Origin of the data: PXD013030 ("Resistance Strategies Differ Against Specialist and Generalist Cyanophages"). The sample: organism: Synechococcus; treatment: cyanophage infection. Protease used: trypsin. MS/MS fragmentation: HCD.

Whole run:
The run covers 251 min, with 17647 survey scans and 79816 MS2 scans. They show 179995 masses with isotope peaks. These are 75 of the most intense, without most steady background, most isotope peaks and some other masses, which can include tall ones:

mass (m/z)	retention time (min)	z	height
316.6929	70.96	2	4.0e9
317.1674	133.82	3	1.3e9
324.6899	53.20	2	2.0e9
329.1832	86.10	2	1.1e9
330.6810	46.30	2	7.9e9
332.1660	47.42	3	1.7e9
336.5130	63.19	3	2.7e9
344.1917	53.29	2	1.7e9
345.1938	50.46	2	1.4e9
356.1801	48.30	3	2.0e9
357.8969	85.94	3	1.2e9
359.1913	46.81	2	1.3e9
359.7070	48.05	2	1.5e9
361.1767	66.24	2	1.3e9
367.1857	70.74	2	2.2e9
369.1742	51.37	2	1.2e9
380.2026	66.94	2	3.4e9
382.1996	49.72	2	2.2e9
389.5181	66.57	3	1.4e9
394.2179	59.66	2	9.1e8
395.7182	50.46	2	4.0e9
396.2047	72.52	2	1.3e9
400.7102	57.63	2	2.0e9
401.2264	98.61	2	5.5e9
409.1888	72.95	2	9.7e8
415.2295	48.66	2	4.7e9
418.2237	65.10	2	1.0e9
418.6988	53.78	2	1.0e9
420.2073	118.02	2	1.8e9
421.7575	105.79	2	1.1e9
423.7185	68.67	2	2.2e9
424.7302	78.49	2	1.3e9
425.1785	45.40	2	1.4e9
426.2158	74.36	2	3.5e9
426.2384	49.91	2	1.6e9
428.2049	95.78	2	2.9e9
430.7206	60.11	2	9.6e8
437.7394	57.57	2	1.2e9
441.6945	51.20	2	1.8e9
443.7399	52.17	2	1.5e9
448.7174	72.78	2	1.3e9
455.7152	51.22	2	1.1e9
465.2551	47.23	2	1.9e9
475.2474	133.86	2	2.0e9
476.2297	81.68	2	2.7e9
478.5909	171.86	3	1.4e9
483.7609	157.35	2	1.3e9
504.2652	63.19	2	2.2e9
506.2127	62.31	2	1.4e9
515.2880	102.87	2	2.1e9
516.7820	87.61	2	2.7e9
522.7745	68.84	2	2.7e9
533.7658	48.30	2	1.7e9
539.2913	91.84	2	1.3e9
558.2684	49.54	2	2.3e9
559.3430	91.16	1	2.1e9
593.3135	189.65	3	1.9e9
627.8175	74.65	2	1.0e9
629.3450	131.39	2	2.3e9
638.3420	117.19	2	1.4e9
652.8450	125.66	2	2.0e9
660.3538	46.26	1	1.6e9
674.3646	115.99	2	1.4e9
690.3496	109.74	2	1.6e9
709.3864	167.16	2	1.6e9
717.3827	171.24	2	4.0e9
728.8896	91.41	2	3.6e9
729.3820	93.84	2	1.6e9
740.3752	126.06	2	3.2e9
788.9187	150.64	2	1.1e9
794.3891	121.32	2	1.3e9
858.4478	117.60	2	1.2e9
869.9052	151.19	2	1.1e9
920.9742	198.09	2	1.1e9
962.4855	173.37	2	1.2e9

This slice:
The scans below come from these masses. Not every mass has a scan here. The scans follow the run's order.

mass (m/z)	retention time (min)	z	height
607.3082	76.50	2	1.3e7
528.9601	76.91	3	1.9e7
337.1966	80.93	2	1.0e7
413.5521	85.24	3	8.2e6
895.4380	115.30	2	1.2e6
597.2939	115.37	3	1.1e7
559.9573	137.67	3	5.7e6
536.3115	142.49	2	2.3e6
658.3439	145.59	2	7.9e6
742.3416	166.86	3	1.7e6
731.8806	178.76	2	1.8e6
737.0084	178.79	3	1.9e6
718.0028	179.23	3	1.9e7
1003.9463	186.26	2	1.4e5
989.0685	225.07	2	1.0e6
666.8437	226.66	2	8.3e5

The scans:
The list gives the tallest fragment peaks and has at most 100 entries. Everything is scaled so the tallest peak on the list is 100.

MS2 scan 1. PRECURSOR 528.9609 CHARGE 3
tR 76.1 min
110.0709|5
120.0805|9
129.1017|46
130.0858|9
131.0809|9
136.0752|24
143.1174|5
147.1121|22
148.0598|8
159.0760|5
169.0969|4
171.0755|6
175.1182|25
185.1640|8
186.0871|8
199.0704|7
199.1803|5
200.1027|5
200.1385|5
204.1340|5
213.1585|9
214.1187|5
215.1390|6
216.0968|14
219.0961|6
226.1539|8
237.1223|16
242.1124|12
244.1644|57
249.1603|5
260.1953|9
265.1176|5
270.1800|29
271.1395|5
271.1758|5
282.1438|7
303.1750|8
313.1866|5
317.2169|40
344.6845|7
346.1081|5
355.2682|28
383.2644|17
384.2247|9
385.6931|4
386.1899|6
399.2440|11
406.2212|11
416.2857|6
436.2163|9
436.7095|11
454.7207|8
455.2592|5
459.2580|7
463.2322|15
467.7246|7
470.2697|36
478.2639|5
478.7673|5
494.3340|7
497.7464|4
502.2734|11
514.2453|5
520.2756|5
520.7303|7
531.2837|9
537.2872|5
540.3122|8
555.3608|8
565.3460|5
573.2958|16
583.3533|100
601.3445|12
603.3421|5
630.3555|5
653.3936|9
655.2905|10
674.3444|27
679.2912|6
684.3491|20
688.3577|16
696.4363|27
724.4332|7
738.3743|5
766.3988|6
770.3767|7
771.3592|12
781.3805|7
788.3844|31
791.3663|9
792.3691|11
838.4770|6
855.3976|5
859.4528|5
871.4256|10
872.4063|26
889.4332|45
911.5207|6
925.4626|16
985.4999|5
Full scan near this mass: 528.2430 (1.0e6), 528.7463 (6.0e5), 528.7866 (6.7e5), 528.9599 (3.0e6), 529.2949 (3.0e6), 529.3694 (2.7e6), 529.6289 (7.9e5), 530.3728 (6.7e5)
Peptide: KAAAGALITNTNSQPK
Reliability: 0.99
Fragment matches:
mz,ion
129.1017,y1-18
130.0858,y1-17
147.1121,y1
200.1027,AAG internal
200.1385,b2
214.1187,AAA internal
215.1390,IT internal
216.0968,TN internal
226.1539,y2-18
244.1644,y2
271.1395,AAAG internal
271.1758,b3
313.1866,AGAL internal
385.6931,y7-18^2
399.2440,b9^2
436.2163,y8-18^2
436.7095,y8-17^2
459.2580,y4
470.2697,b6
555.3608,a7
565.3460,b7-18
573.2958,y5
583.3533,b7
674.3444,y6
696.4363,b8
770.3767,y7-18
771.3592,y7-17
788.3844,y7
871.4256,y8-18
872.4063,y8-17
889.4332,y8
911.5207,b10

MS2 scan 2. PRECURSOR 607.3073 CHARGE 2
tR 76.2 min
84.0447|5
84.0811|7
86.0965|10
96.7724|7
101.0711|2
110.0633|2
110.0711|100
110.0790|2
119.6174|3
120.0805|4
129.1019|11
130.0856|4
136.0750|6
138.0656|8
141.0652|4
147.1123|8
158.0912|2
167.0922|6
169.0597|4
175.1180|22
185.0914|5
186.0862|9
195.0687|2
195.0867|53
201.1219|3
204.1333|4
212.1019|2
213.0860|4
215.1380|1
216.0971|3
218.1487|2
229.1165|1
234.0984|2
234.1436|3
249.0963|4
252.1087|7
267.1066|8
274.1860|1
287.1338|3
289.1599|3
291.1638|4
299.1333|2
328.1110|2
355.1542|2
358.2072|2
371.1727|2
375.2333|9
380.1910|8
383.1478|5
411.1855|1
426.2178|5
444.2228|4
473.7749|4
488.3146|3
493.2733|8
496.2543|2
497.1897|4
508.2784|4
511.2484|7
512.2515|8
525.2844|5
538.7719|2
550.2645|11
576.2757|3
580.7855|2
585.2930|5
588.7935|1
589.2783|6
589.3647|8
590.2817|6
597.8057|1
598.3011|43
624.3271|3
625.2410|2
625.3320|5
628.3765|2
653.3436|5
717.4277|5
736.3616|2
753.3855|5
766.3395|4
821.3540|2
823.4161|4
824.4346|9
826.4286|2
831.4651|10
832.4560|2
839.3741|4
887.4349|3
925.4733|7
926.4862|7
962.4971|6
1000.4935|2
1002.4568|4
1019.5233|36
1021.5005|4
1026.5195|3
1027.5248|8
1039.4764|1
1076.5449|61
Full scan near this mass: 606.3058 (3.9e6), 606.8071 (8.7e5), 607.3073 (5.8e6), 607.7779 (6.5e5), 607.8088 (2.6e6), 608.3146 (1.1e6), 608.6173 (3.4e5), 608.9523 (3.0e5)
Peptide: HGGMNQTITVR
Reliability: 0.99
Fragment matches:
mz,ion
84.0447,imm(Q-17)
86.0965,imm(L/I)
101.0711,imm(Q)
110.0711,imm(H)
158.0912,y1-17
167.0922,a2
175.1180,y1
195.0867,b2
201.1219,TV internal
215.1380,TI internal
234.0984,b3-18
249.0963,b5^2
252.1087,b3
274.1860,y2
355.1542,a4
358.2072,y3-17
375.2333,y3
383.1478,b4
411.1855,b8-18^2
488.3146,y4
497.1897,b5
511.2484,b10-18^2
538.7719,y10^2
589.3647,y5
598.3011,precursor-18^2
625.2410,b6
717.4277,y6
831.4651,y7
839.3741,b8
962.4971,y8
1019.5233,y9
1076.5449,y10

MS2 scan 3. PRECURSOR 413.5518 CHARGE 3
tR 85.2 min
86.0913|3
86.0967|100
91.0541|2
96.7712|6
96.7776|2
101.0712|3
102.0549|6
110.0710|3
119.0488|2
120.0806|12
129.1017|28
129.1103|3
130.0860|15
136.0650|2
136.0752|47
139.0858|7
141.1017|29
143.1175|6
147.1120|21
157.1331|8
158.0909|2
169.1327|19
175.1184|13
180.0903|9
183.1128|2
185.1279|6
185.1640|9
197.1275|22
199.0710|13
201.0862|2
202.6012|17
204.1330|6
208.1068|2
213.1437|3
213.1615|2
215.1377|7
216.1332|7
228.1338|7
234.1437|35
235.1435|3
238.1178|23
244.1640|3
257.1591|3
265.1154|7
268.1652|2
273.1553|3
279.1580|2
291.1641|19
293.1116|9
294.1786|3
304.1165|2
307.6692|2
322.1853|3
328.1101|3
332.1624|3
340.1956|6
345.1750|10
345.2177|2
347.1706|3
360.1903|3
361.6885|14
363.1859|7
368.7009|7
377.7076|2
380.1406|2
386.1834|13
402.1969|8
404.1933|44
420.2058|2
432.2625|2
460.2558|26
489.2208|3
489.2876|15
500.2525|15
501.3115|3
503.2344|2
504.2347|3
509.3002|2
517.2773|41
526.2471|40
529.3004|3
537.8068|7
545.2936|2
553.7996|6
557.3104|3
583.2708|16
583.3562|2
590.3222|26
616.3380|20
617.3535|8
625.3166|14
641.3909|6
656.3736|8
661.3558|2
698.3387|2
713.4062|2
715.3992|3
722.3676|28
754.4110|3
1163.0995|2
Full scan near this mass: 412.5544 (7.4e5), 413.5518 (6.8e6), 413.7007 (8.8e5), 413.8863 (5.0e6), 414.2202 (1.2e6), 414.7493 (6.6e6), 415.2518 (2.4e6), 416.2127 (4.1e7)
Peptide: (cam)-KAM(ox)LPVYESK
Reliability: 0.60
Could also be: K(cam)AM(ox)LPVYESK, probability 0.15
Positional isomers that this scan does not fully resolve.
Fragment matches (top candidate):
mz,ion
86.0967,imm(L/I)
102.0549,imm(E)
120.0806,b2-18^2
129.1017,y1-18
130.0860,y1-17
136.0752,imm(Y)
147.1120,y1
169.1327,PV-28 internal
197.1275,PV internal
202.6012,b3^2
216.1332,y2-18
234.1437,y2
257.1591,b2
265.1154,YE-28 internal
279.1580,y7^3
293.1116,YE internal
307.6692,b5^2
332.1624,AM(ox)L internal
340.1956,b3-64
345.1750,y3-18
360.1903,PVY internal
361.6885,y6^2
363.1859,y3
380.1406,YES internal
386.1834,b3-18
404.1933,b3
500.2525,b4-17
517.2773,b4
526.2471,y4
625.3166,y5
722.3676,y6

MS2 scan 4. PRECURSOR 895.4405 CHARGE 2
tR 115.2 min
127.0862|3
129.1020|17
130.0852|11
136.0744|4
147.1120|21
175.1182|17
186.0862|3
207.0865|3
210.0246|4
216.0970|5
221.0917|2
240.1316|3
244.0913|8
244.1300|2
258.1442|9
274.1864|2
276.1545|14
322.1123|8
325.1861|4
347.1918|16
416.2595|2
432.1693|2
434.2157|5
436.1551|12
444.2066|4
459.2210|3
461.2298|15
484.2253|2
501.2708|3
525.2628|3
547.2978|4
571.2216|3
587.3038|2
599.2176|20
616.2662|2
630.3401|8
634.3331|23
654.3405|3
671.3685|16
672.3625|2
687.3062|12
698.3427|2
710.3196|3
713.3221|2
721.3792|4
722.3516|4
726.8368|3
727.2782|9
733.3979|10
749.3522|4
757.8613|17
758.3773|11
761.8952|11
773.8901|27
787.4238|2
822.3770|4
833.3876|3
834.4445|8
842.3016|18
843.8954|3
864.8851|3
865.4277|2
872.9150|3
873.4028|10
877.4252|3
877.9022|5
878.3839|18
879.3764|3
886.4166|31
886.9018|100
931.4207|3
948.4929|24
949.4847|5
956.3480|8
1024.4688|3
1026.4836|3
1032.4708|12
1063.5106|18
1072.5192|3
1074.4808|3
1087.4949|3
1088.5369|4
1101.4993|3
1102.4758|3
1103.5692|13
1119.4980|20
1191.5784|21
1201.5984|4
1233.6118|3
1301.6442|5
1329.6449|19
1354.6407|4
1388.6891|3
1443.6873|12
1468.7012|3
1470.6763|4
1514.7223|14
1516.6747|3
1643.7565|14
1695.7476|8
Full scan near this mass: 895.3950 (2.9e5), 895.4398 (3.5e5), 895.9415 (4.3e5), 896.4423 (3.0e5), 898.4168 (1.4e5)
Peptide: NEGTERPFTSPLNAEK
Reliability: 0.99
Fragment matches:
mz,ion
129.1020,y1-18
130.0852,y1-17
147.1120,y1
216.0970,a2
244.0913,b2
258.1442,y2-18
276.1545,y2
325.1861,PLN internal
347.1918,y3
444.2066,y4-17
461.2298,y4
525.2628,PLNAE internal
630.3401,y11^2
654.3405,y6-17
671.3685,y6
687.3062,b6
722.3516,b13^2
749.3522,b14-17^2
757.8613,b14^2
773.8901,y14^2
822.3770,b15^2
886.4166,precursor-18^2
931.4207,b8
1032.4708,b9
1101.4993,b10-18
1102.4758,b10-17
1103.5692,y10
1119.4980,b10
1301.6442,a12
1329.6449,b12
1388.6891,y12
1443.6873,b13
1514.7223,b14
1643.7565,b15

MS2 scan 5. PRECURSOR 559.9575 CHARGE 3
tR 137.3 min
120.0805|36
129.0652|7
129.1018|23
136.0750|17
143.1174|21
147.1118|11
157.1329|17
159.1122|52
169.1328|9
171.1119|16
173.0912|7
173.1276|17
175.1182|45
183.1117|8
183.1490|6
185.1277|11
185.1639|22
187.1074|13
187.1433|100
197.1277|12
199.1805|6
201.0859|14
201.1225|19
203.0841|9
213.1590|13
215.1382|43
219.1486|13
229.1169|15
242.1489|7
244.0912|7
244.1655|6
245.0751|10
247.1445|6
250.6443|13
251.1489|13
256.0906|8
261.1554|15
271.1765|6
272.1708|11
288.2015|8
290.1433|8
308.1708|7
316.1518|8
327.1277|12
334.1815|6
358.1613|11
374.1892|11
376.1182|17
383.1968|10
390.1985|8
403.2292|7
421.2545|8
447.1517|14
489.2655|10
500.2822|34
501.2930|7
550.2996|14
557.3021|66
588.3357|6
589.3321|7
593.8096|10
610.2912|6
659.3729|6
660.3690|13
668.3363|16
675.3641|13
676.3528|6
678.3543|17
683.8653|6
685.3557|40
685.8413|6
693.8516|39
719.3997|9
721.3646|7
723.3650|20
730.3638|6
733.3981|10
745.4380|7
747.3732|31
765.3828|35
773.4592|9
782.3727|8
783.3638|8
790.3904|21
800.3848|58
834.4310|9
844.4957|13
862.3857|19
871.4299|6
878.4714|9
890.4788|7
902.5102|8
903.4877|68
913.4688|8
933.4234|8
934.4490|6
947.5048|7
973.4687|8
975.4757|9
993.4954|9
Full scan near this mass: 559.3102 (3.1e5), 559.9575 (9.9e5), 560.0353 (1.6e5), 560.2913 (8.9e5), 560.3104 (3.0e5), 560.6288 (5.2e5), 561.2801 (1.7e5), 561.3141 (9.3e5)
Peptide: IHGLEQSLDQGPLDR
Reliability: 0.99
Fragment matches:
mz,ion
175.1182,y1
250.6443,y4^2
251.1489,b2
290.1433,y2
308.1708,b3
316.1518,SLD internal
334.1815,y6-18^2
374.1892,b7-18^2
383.1968,b7^2
403.2292,y3
421.2545,b4
500.2822,y4
550.2996,b5
557.3021,y5
668.3363,y6-17
678.3543,b6
685.3557,y6
685.8413,y12^2
747.3732,b7-18
765.3828,b7
782.3727,y7-18
783.3638,y7-17
800.3848,y7
878.4714,b8
913.4688,y8
975.4757,b9-18
993.4954,b9

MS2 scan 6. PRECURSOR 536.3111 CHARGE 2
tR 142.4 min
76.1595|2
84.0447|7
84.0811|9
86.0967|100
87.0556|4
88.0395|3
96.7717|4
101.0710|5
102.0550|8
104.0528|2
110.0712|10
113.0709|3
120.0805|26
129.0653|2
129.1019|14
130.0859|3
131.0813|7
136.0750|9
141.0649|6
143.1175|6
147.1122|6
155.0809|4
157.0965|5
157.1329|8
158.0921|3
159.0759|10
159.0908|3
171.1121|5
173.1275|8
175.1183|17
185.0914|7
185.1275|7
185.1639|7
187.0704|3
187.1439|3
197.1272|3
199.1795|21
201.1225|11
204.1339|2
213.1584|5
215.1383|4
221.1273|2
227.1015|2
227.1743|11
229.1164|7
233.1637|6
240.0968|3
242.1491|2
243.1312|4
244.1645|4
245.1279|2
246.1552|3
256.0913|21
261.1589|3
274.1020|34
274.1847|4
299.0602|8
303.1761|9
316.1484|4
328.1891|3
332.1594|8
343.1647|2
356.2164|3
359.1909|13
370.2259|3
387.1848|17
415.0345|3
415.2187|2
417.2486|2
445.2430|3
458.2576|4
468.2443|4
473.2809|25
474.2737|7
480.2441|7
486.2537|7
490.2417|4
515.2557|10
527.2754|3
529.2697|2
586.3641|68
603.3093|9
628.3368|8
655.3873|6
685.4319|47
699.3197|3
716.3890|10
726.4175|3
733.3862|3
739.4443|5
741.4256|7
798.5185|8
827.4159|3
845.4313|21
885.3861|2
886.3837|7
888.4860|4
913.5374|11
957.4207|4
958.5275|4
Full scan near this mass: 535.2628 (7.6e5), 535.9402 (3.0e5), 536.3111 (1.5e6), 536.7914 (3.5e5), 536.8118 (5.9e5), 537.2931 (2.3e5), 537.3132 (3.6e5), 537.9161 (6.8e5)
Peptide: ASDLVILNAR
Reliability: 0.99
Fragment matches:
mz,ion
86.0967,imm(L/I)
87.0556,imm(N)
88.0395,imm(D)
131.0813,a2
141.0649,b2-18
158.0921,y1-17
159.0759,b2
175.1183,y1
185.1639,LV-28 internal
199.1795,IL-28 internal
201.1225,DL-28 internal
213.1584,LV internal
227.1743,IL internal
229.1164,DL internal
246.1552,y2
256.0913,b3-18
274.1020,b3
316.1484,SDL internal
359.1909,a4
387.1848,b4
415.2187,SDLV internal
458.2576,a5
468.2443,b5-18
473.2809,y4
486.2537,b5
586.3641,y5
685.4319,y6
798.5185,y7
913.5374,y8

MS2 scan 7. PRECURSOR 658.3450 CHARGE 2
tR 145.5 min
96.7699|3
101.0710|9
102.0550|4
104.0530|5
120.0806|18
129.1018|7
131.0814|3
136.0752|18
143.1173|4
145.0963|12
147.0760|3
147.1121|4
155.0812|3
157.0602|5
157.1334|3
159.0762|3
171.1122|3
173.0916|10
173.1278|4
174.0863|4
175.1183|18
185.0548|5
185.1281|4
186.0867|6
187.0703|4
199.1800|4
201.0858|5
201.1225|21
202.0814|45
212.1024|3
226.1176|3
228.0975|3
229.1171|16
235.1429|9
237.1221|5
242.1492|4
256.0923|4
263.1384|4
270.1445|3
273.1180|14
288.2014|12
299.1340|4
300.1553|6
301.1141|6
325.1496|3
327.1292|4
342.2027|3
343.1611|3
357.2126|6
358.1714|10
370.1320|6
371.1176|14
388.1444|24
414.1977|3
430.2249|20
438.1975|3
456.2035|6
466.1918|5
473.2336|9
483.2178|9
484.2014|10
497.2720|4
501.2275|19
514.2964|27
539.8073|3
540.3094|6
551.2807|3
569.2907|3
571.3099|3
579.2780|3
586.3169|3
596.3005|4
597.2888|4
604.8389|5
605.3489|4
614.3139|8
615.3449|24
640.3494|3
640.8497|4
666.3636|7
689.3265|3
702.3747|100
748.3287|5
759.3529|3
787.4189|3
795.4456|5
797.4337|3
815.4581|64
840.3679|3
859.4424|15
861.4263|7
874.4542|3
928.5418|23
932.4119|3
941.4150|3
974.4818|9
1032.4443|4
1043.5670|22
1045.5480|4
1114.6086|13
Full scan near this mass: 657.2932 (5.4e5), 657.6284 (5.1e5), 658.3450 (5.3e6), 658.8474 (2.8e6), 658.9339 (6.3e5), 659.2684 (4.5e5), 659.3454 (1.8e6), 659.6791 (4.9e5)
Peptide: SNADLLSTPELR
Reliability: 0.99
Fragment matches:
mz,ion
102.0550,imm(E)
159.0762,AD-28 internal
173.1278,LS-28 internal
174.0863,a2
175.1183,y1
185.0548,b2-17
186.0867,NA internal
187.0703,AD internal
201.1225,LS internal
202.0814,b2
229.1171,DL internal
256.0923,b3-17
273.1180,b3
288.2014,y2
300.1553,ADL internal
301.1141,NAD internal
342.2027,DLL internal
370.1320,b4-18
371.1176,b4-17
388.1444,b4
414.1977,NADL internal
473.2336,a5
483.2178,b5-18
484.2014,b5-17
497.2720,y4-17
501.2275,b5
514.2964,y4
586.3169,a6
596.3005,b6-18
597.2888,b6-17
614.3139,b6
615.3449,y5
702.3747,y6
815.4581,y7
928.5418,y8
1043.5670,y9
1114.6086,y10

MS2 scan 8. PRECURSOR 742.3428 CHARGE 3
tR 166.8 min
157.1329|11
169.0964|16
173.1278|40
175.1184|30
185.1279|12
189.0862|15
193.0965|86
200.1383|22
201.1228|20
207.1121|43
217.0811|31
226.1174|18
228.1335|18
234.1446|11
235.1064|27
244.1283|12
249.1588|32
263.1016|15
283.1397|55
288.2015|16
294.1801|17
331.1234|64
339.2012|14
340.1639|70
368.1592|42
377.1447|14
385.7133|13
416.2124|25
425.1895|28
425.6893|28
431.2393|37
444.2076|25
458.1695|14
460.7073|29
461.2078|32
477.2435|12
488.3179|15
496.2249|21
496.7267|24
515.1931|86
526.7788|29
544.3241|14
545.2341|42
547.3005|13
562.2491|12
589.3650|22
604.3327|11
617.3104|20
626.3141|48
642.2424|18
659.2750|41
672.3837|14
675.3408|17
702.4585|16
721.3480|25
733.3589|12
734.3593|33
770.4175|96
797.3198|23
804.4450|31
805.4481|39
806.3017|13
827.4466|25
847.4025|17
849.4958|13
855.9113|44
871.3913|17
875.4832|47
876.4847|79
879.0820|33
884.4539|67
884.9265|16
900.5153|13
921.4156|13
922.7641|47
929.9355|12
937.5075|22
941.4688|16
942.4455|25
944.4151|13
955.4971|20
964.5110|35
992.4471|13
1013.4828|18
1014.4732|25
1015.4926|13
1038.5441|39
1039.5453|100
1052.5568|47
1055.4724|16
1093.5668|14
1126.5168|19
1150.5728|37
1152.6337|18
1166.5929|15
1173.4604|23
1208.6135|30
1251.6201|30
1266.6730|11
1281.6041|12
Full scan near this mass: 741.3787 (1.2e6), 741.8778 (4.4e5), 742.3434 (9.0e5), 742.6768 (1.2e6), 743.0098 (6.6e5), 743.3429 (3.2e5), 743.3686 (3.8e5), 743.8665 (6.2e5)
Peptide: (cam)-YFM(ox)PGQFDNPANPEIHFK
Reliability: 0.75
Fragment matches:
mz,ion
193.0965,a1
283.1397,PGQ internal
294.1801,y2
340.1639,a2
368.1592,b2
377.1447,FDN internal
385.7133,y6^2
431.2393,y3
477.2435,PEIH internal
515.1931,b3
526.7788,y9^2
544.3241,y4
545.2341,PGQFD internal
659.2750,PGQFDN internal
770.4175,y6
797.3198,b6
847.4025,y15-17^2
855.9113,y15^2
884.4539,y7
955.4971,y8
1052.5568,y9
1166.5929,y10
1173.4604,b9
1281.6041,y11

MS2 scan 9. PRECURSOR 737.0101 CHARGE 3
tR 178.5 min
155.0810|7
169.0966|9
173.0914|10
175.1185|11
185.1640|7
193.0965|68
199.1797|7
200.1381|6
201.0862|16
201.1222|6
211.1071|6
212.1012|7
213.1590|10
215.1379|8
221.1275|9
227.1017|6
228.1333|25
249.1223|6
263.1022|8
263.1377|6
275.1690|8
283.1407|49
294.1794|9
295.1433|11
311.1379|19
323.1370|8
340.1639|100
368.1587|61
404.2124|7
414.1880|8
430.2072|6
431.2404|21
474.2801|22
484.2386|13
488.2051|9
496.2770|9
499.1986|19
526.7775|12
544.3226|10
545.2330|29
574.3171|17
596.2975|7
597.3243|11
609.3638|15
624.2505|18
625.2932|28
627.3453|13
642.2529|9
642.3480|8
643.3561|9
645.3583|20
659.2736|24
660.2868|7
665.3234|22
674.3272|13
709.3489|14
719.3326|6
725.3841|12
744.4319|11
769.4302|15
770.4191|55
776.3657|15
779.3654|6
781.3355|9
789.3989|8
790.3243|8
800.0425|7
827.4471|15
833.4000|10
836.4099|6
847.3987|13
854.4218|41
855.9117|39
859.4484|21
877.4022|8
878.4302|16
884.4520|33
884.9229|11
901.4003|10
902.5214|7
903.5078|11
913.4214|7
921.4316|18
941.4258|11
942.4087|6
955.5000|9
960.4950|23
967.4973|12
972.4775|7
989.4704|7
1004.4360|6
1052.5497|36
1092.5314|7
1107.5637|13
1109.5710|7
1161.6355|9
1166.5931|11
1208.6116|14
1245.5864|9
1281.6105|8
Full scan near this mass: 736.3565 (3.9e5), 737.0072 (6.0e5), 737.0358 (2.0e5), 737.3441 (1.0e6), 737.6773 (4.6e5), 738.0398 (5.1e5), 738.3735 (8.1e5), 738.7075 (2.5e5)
Peptide: (cam)-YFMPGQFDNPANPEIHFK
Reliability: 0.70
Fragment matches:
mz,ion
193.0965,a1
283.1407,PGQ internal
294.1794,y2
340.1639,a2
368.1587,b2
430.2072,PGQF internal
431.2404,y3
499.1986,b3
526.7775,y9^2
544.3226,y4
545.2330,PGQFD internal
659.2736,PGQFDN internal
770.4191,y6
781.3355,b6
847.3987,y15-17^2
855.9117,y15^2
884.4520,y7
921.4316,y16^2
955.5000,y8
1052.5497,y9
1166.5931,y10
1281.6105,y11

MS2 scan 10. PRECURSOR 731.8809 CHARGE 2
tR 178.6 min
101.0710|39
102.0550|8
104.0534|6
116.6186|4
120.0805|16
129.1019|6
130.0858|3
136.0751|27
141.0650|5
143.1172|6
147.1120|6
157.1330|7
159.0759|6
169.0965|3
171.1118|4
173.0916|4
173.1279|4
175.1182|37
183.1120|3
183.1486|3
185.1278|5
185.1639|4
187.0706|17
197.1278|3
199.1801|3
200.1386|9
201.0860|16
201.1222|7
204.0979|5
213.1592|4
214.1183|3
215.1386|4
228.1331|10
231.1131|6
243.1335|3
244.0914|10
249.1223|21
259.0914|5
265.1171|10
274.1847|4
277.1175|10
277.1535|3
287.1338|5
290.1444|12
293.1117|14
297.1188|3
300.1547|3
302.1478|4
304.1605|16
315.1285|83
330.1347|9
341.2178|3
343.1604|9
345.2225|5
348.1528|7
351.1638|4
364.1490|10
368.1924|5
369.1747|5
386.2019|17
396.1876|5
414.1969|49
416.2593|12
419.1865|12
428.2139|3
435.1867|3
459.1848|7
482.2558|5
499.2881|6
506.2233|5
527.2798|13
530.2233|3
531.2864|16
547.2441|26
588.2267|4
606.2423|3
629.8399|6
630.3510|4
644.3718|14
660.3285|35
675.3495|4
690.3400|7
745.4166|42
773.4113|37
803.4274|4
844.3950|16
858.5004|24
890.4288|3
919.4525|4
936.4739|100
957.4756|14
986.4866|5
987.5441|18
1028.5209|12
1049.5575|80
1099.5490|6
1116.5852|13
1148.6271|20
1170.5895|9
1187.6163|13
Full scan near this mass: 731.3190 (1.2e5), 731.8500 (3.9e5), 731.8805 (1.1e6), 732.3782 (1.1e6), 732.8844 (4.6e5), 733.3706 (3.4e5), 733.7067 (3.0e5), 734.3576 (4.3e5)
Peptide: ADQVIYLLQEDR
Reliability: 0.99
Fragment matches:
mz,ion
101.0710,imm(Q)
102.0550,imm(E)
136.0751,imm(Y)
159.0759,a2
175.1182,y1
185.1639,VI-28 internal
187.0706,b2
200.1386,QV-28 internal
213.1592,VI internal
228.1331,QV internal
244.0914,DQ internal
277.1535,IY internal
287.1338,a3
290.1444,y2
297.1188,b3-18
315.1285,b3
341.2178,QVI internal
343.1604,DQV internal
386.2019,a4
396.1876,b4-18
414.1969,b4
419.1865,y3
499.2881,a5
527.2798,b5
530.2233,y4-17
547.2441,y4
629.8399,y10-18^2
660.3285,y5
690.3400,b6
773.4113,y6
803.4274,b7
919.4525,y7-17
936.4739,y7
1049.5575,y8
1148.6271,y9

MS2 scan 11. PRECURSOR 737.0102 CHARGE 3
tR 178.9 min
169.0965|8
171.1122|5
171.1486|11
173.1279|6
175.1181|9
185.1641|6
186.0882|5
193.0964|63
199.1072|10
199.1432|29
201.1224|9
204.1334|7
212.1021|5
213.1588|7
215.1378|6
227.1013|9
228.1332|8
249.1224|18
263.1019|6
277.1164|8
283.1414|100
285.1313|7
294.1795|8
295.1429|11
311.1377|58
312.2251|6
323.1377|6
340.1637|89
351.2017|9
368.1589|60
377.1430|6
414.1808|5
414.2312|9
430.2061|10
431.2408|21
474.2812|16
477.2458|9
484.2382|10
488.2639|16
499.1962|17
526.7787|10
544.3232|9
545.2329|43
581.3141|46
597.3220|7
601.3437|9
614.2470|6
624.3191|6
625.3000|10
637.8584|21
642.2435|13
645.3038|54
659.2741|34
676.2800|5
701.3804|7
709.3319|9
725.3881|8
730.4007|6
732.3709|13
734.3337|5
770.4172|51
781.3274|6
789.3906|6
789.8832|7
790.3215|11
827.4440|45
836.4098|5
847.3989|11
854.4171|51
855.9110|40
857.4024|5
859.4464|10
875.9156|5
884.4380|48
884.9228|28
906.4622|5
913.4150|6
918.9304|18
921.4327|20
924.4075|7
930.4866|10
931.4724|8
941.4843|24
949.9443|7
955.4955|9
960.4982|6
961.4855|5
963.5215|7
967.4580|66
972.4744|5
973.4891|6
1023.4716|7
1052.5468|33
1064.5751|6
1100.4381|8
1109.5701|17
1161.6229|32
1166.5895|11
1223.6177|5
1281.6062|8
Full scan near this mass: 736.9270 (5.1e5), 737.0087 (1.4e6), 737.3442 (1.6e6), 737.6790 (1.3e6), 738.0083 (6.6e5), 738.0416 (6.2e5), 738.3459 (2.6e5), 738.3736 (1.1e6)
Peptide: (cam)-YFMPGQFDNPANPEIHFK
Reliability: 0.70
Fragment matches:
mz,ion
193.0964,a1
283.1414,PGQ internal
294.1795,y2
340.1637,a2
368.1589,b2
377.1430,FDN internal
414.1808,MPGQ internal
430.2061,PGQF internal
431.2408,y3
477.2458,PEIH internal
499.1962,b3
526.7787,y9^2
544.3232,y4
545.2329,PGQFD internal
659.2741,PGQFDN internal
770.4172,y6
781.3274,b6
847.3989,y15-17^2
855.9110,y15^2
921.4327,y16^2
955.4955,y8
1052.5468,y9
1166.5895,y10
1281.6062,y11

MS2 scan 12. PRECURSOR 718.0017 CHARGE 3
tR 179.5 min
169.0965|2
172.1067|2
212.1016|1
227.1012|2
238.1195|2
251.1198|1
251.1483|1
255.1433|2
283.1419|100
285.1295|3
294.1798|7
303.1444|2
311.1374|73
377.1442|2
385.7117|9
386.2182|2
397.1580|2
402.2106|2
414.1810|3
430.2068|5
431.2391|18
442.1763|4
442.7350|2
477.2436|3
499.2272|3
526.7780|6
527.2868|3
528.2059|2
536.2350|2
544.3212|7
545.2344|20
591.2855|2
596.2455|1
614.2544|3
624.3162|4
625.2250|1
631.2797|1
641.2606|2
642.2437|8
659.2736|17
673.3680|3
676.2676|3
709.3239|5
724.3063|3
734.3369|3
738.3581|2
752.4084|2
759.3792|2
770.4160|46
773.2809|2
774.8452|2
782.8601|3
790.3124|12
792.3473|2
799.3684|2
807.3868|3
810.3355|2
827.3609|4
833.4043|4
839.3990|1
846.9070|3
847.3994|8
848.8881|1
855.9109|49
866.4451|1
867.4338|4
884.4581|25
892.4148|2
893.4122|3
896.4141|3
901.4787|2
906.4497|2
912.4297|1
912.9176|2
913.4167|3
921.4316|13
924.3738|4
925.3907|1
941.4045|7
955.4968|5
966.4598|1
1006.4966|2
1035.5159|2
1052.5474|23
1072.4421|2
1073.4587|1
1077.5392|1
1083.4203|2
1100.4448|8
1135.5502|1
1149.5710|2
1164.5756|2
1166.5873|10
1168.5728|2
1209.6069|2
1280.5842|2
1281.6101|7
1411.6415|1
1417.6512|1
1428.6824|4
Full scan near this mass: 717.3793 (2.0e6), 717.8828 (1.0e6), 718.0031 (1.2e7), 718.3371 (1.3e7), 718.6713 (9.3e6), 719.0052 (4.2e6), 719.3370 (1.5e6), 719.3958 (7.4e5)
Peptide: YFMPGQFDNPANPEIHFK
Reliability: 0.99
Fragment matches:
mz,ion
169.0965,PA internal
212.1016,NP internal
227.1012,PE internal
251.1483,IH internal
283.1419,a2
294.1798,y2
311.1374,b2
377.1442,FDN internal
385.7117,y6^2
414.1810,a3
430.2068,PGQF internal
431.2391,y3
442.1763,b3
442.7350,y7^2
477.2436,PEIH internal
526.7780,y9^2
544.3212,y4
545.2344,PGQFD internal
596.2455,b5
659.2736,PGQFDN internal
673.3680,y5
724.3063,b6
752.4084,y6-18
770.4160,y6
807.3868,y14^2
846.9070,y15-18^2
847.3994,y15-17^2
855.9109,y15^2
866.4451,y7-18
867.4338,y7-17
884.4581,y7
912.4297,y16-18^2
912.9176,y16-17^2
913.4167,y16-17^2 iso1
921.4316,y16^2
955.4968,y8
1035.5159,y9-17
1052.5474,y9
1083.4203,b9-17
1100.4448,b9
1149.5710,y10-17
1166.5873,y10
1281.6101,y11
1428.6824,y12

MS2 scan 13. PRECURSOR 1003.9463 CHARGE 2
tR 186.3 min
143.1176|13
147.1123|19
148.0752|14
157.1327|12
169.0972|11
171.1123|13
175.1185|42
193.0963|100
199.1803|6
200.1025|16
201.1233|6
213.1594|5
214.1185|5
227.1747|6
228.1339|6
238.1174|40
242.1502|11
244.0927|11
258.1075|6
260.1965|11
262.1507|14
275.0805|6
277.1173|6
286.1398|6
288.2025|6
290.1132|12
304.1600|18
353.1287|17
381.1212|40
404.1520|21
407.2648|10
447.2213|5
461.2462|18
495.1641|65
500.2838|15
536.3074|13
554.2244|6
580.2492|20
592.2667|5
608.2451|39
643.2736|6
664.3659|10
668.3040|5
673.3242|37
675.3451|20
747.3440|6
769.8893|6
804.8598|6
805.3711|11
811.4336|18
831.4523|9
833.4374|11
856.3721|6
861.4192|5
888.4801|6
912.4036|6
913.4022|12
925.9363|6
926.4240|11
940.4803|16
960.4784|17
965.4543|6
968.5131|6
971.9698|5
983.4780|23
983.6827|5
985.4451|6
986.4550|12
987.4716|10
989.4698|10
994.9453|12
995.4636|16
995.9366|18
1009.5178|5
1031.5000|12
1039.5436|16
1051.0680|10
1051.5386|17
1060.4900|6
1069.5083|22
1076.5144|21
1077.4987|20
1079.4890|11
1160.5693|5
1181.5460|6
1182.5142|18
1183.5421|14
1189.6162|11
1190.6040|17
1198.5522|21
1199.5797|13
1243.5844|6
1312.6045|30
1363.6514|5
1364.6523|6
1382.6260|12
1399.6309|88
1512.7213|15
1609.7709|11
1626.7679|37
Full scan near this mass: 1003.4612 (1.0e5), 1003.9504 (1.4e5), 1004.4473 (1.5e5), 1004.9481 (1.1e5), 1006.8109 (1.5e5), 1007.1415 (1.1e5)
Peptide: (cam)-YC(cam)NISNEEEFQEFIK
Reliability: 0.90
Fragment matches:
mz,ion
147.1123,y1
193.0963,a1
201.1233,IS internal
228.1339,NI internal
244.0927,NE internal
258.1075,QE internal
260.1965,y2
275.0805,C(cam)N internal
277.1173,EF internal
353.1287,a2
381.1212,b2
407.2648,y3
495.1641,b3
536.3074,y4
608.2451,b4
664.3659,y5
805.3711,y13-17^2
811.4336,y6
940.4803,y7
994.9453,precursor-18^2
1069.5083,y8
1181.5460,y9-17
1198.5522,y9
1312.6045,y10
1382.6260,y11-17
1399.6309,y11
1512.7213,y12
1626.7679,y13

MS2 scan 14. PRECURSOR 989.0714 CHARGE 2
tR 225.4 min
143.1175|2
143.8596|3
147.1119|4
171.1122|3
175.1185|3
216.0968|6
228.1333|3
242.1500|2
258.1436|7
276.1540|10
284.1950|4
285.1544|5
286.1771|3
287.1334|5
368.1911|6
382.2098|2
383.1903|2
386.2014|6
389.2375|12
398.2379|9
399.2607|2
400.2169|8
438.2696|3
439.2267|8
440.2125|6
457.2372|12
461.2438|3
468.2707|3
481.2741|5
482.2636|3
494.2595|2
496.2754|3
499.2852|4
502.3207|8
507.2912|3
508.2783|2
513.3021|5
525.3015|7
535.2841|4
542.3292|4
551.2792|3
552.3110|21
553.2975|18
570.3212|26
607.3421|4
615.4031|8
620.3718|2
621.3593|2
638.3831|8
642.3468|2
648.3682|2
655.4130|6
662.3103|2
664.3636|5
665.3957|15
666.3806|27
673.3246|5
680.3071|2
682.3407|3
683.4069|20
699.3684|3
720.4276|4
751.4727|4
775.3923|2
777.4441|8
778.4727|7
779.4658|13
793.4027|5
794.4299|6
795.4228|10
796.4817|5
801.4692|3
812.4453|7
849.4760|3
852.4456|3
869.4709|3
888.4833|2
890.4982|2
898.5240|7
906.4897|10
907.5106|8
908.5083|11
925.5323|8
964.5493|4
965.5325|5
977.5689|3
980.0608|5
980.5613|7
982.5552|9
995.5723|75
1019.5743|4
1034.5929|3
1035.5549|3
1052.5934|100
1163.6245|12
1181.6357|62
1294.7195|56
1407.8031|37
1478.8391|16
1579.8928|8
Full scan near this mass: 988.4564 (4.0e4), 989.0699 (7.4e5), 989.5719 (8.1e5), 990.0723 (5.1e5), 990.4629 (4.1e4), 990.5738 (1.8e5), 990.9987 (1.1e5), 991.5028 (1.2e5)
Peptide: IGLNTALLEGPPGELLIEK
Reliability: 0.90
Fragment matches:
mz,ion
143.1175,a2
147.1119,y1
171.1122,b2
216.0968,NT internal
228.1333,LN internal
258.1436,y2-18
276.1540,y2
284.1950,b3
285.1544,GLN internal
286.1771,TAL internal
287.1334,NTA internal
386.2014,GLNT internal
389.2375,y3
398.2379,b4
399.2607,TALL internal
400.2169,LNTA internal
481.2741,b5-18
482.2636,b5-17
494.2595,PPGEL internal
499.2852,b5
502.3207,y4
542.3292,a6
552.3110,b6-18
553.2975,b6-17
570.3212,b6
607.3421,PPGELL internal
615.4031,y5
655.4130,a7
665.3957,b7-18
666.3806,b7-17
683.4069,b7
778.4727,b8-18
779.4658,b8-17
796.4817,b8
801.4692,y7
898.5240,y8
908.5083,b9-17
925.5323,b9
964.5493,b10-18
965.5325,b10-17
977.5689,y9-18
980.0608,precursor-18^2
980.5613,precursor-18^2 iso1
982.5552,b10
995.5723,y9
1034.5929,y10-18
1052.5934,y10
1163.6245,y11-18
1181.6357,y11
1294.7195,y12
1407.8031,y13
1478.8391,y14
1579.8928,y15

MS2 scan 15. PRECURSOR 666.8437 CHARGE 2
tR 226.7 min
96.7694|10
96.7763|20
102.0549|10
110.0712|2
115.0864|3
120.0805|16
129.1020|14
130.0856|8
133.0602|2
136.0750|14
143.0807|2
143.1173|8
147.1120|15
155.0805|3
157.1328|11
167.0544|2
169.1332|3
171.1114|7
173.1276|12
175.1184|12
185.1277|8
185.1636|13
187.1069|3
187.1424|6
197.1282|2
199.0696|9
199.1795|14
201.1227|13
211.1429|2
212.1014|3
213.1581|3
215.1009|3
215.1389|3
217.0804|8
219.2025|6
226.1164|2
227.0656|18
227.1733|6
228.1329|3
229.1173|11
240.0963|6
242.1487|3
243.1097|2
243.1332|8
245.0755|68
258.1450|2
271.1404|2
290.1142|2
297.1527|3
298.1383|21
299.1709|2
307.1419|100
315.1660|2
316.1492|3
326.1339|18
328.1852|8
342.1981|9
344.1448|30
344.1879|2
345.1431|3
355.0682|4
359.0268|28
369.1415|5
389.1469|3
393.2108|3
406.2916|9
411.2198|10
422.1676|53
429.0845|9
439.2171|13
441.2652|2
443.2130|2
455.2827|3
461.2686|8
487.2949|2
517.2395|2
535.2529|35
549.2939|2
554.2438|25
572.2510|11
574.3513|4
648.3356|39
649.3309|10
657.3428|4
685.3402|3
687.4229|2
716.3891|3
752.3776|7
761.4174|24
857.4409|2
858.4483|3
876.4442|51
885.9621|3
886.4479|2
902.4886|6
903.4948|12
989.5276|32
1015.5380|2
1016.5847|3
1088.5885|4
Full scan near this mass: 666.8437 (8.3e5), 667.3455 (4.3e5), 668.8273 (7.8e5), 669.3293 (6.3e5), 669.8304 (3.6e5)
Peptide: EDVLDILLN(deam)C(cam)K
Reliability: 0.90
Fragment matches:
mz,ion
102.0549,a1
129.1020,y1-18
130.0856,y1-17
147.1120,y1
185.1636,VL-28 internal
187.1069,DV-28 internal
199.1795,IL-28 internal
201.1227,LD-28 internal
213.1581,VL internal
215.1009,DV internal
217.0804,a2
227.0656,b2-18
227.1733,IL internal
229.1173,LD internal
245.0755,b2
290.1142,y2-17
307.1419,y2
316.1492,a3
326.1339,b3-18
328.1852,DVL internal
342.1981,LDI internal
344.1448,b3
389.1469,LN(deam)C(cam) internal
422.1676,y3
439.2171,b4-18
441.2652,VLDI internal
443.2130,DVLD internal
455.2827,LDIL internal
517.2395,y4-18
535.2529,y4
554.2438,b5-18
572.2510,b5
648.3356,y5
657.3428,a6
685.3402,b6
761.4174,y6
876.4442,y7
989.5276,y8
1088.5885,y9

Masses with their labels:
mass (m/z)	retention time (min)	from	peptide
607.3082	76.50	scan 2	HGGMNQTITVR
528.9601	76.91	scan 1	KAAAGALITNTNSQPK
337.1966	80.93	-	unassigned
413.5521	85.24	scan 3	(cam)-KAM(ox)LPVYESK (uncertain)
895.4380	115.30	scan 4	NEGTERPFTSPLNAEK
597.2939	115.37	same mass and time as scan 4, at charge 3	NEGTERPFTSPLNAEK
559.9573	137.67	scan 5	IHGLEQSLDQGPLDR
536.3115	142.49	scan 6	ASDLVILNAR
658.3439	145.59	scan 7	SNADLLSTPELR
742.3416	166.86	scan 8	(cam)-YFM(ox)PGQFDNPANPEIHFK (uncertain)
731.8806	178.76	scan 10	ADQVIYLLQEDR
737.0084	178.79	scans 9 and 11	(cam)-YFMPGQFDNPANPEIHFK (uncertain)
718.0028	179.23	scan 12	YFMPGQFDNPANPEIHFK
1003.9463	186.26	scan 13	(cam)-YC(cam)NISNEEEFQEFIK
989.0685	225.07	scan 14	IGLNTALLEGPPGELLIEK
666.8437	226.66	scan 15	EDVLDILLN(deam)C(cam)K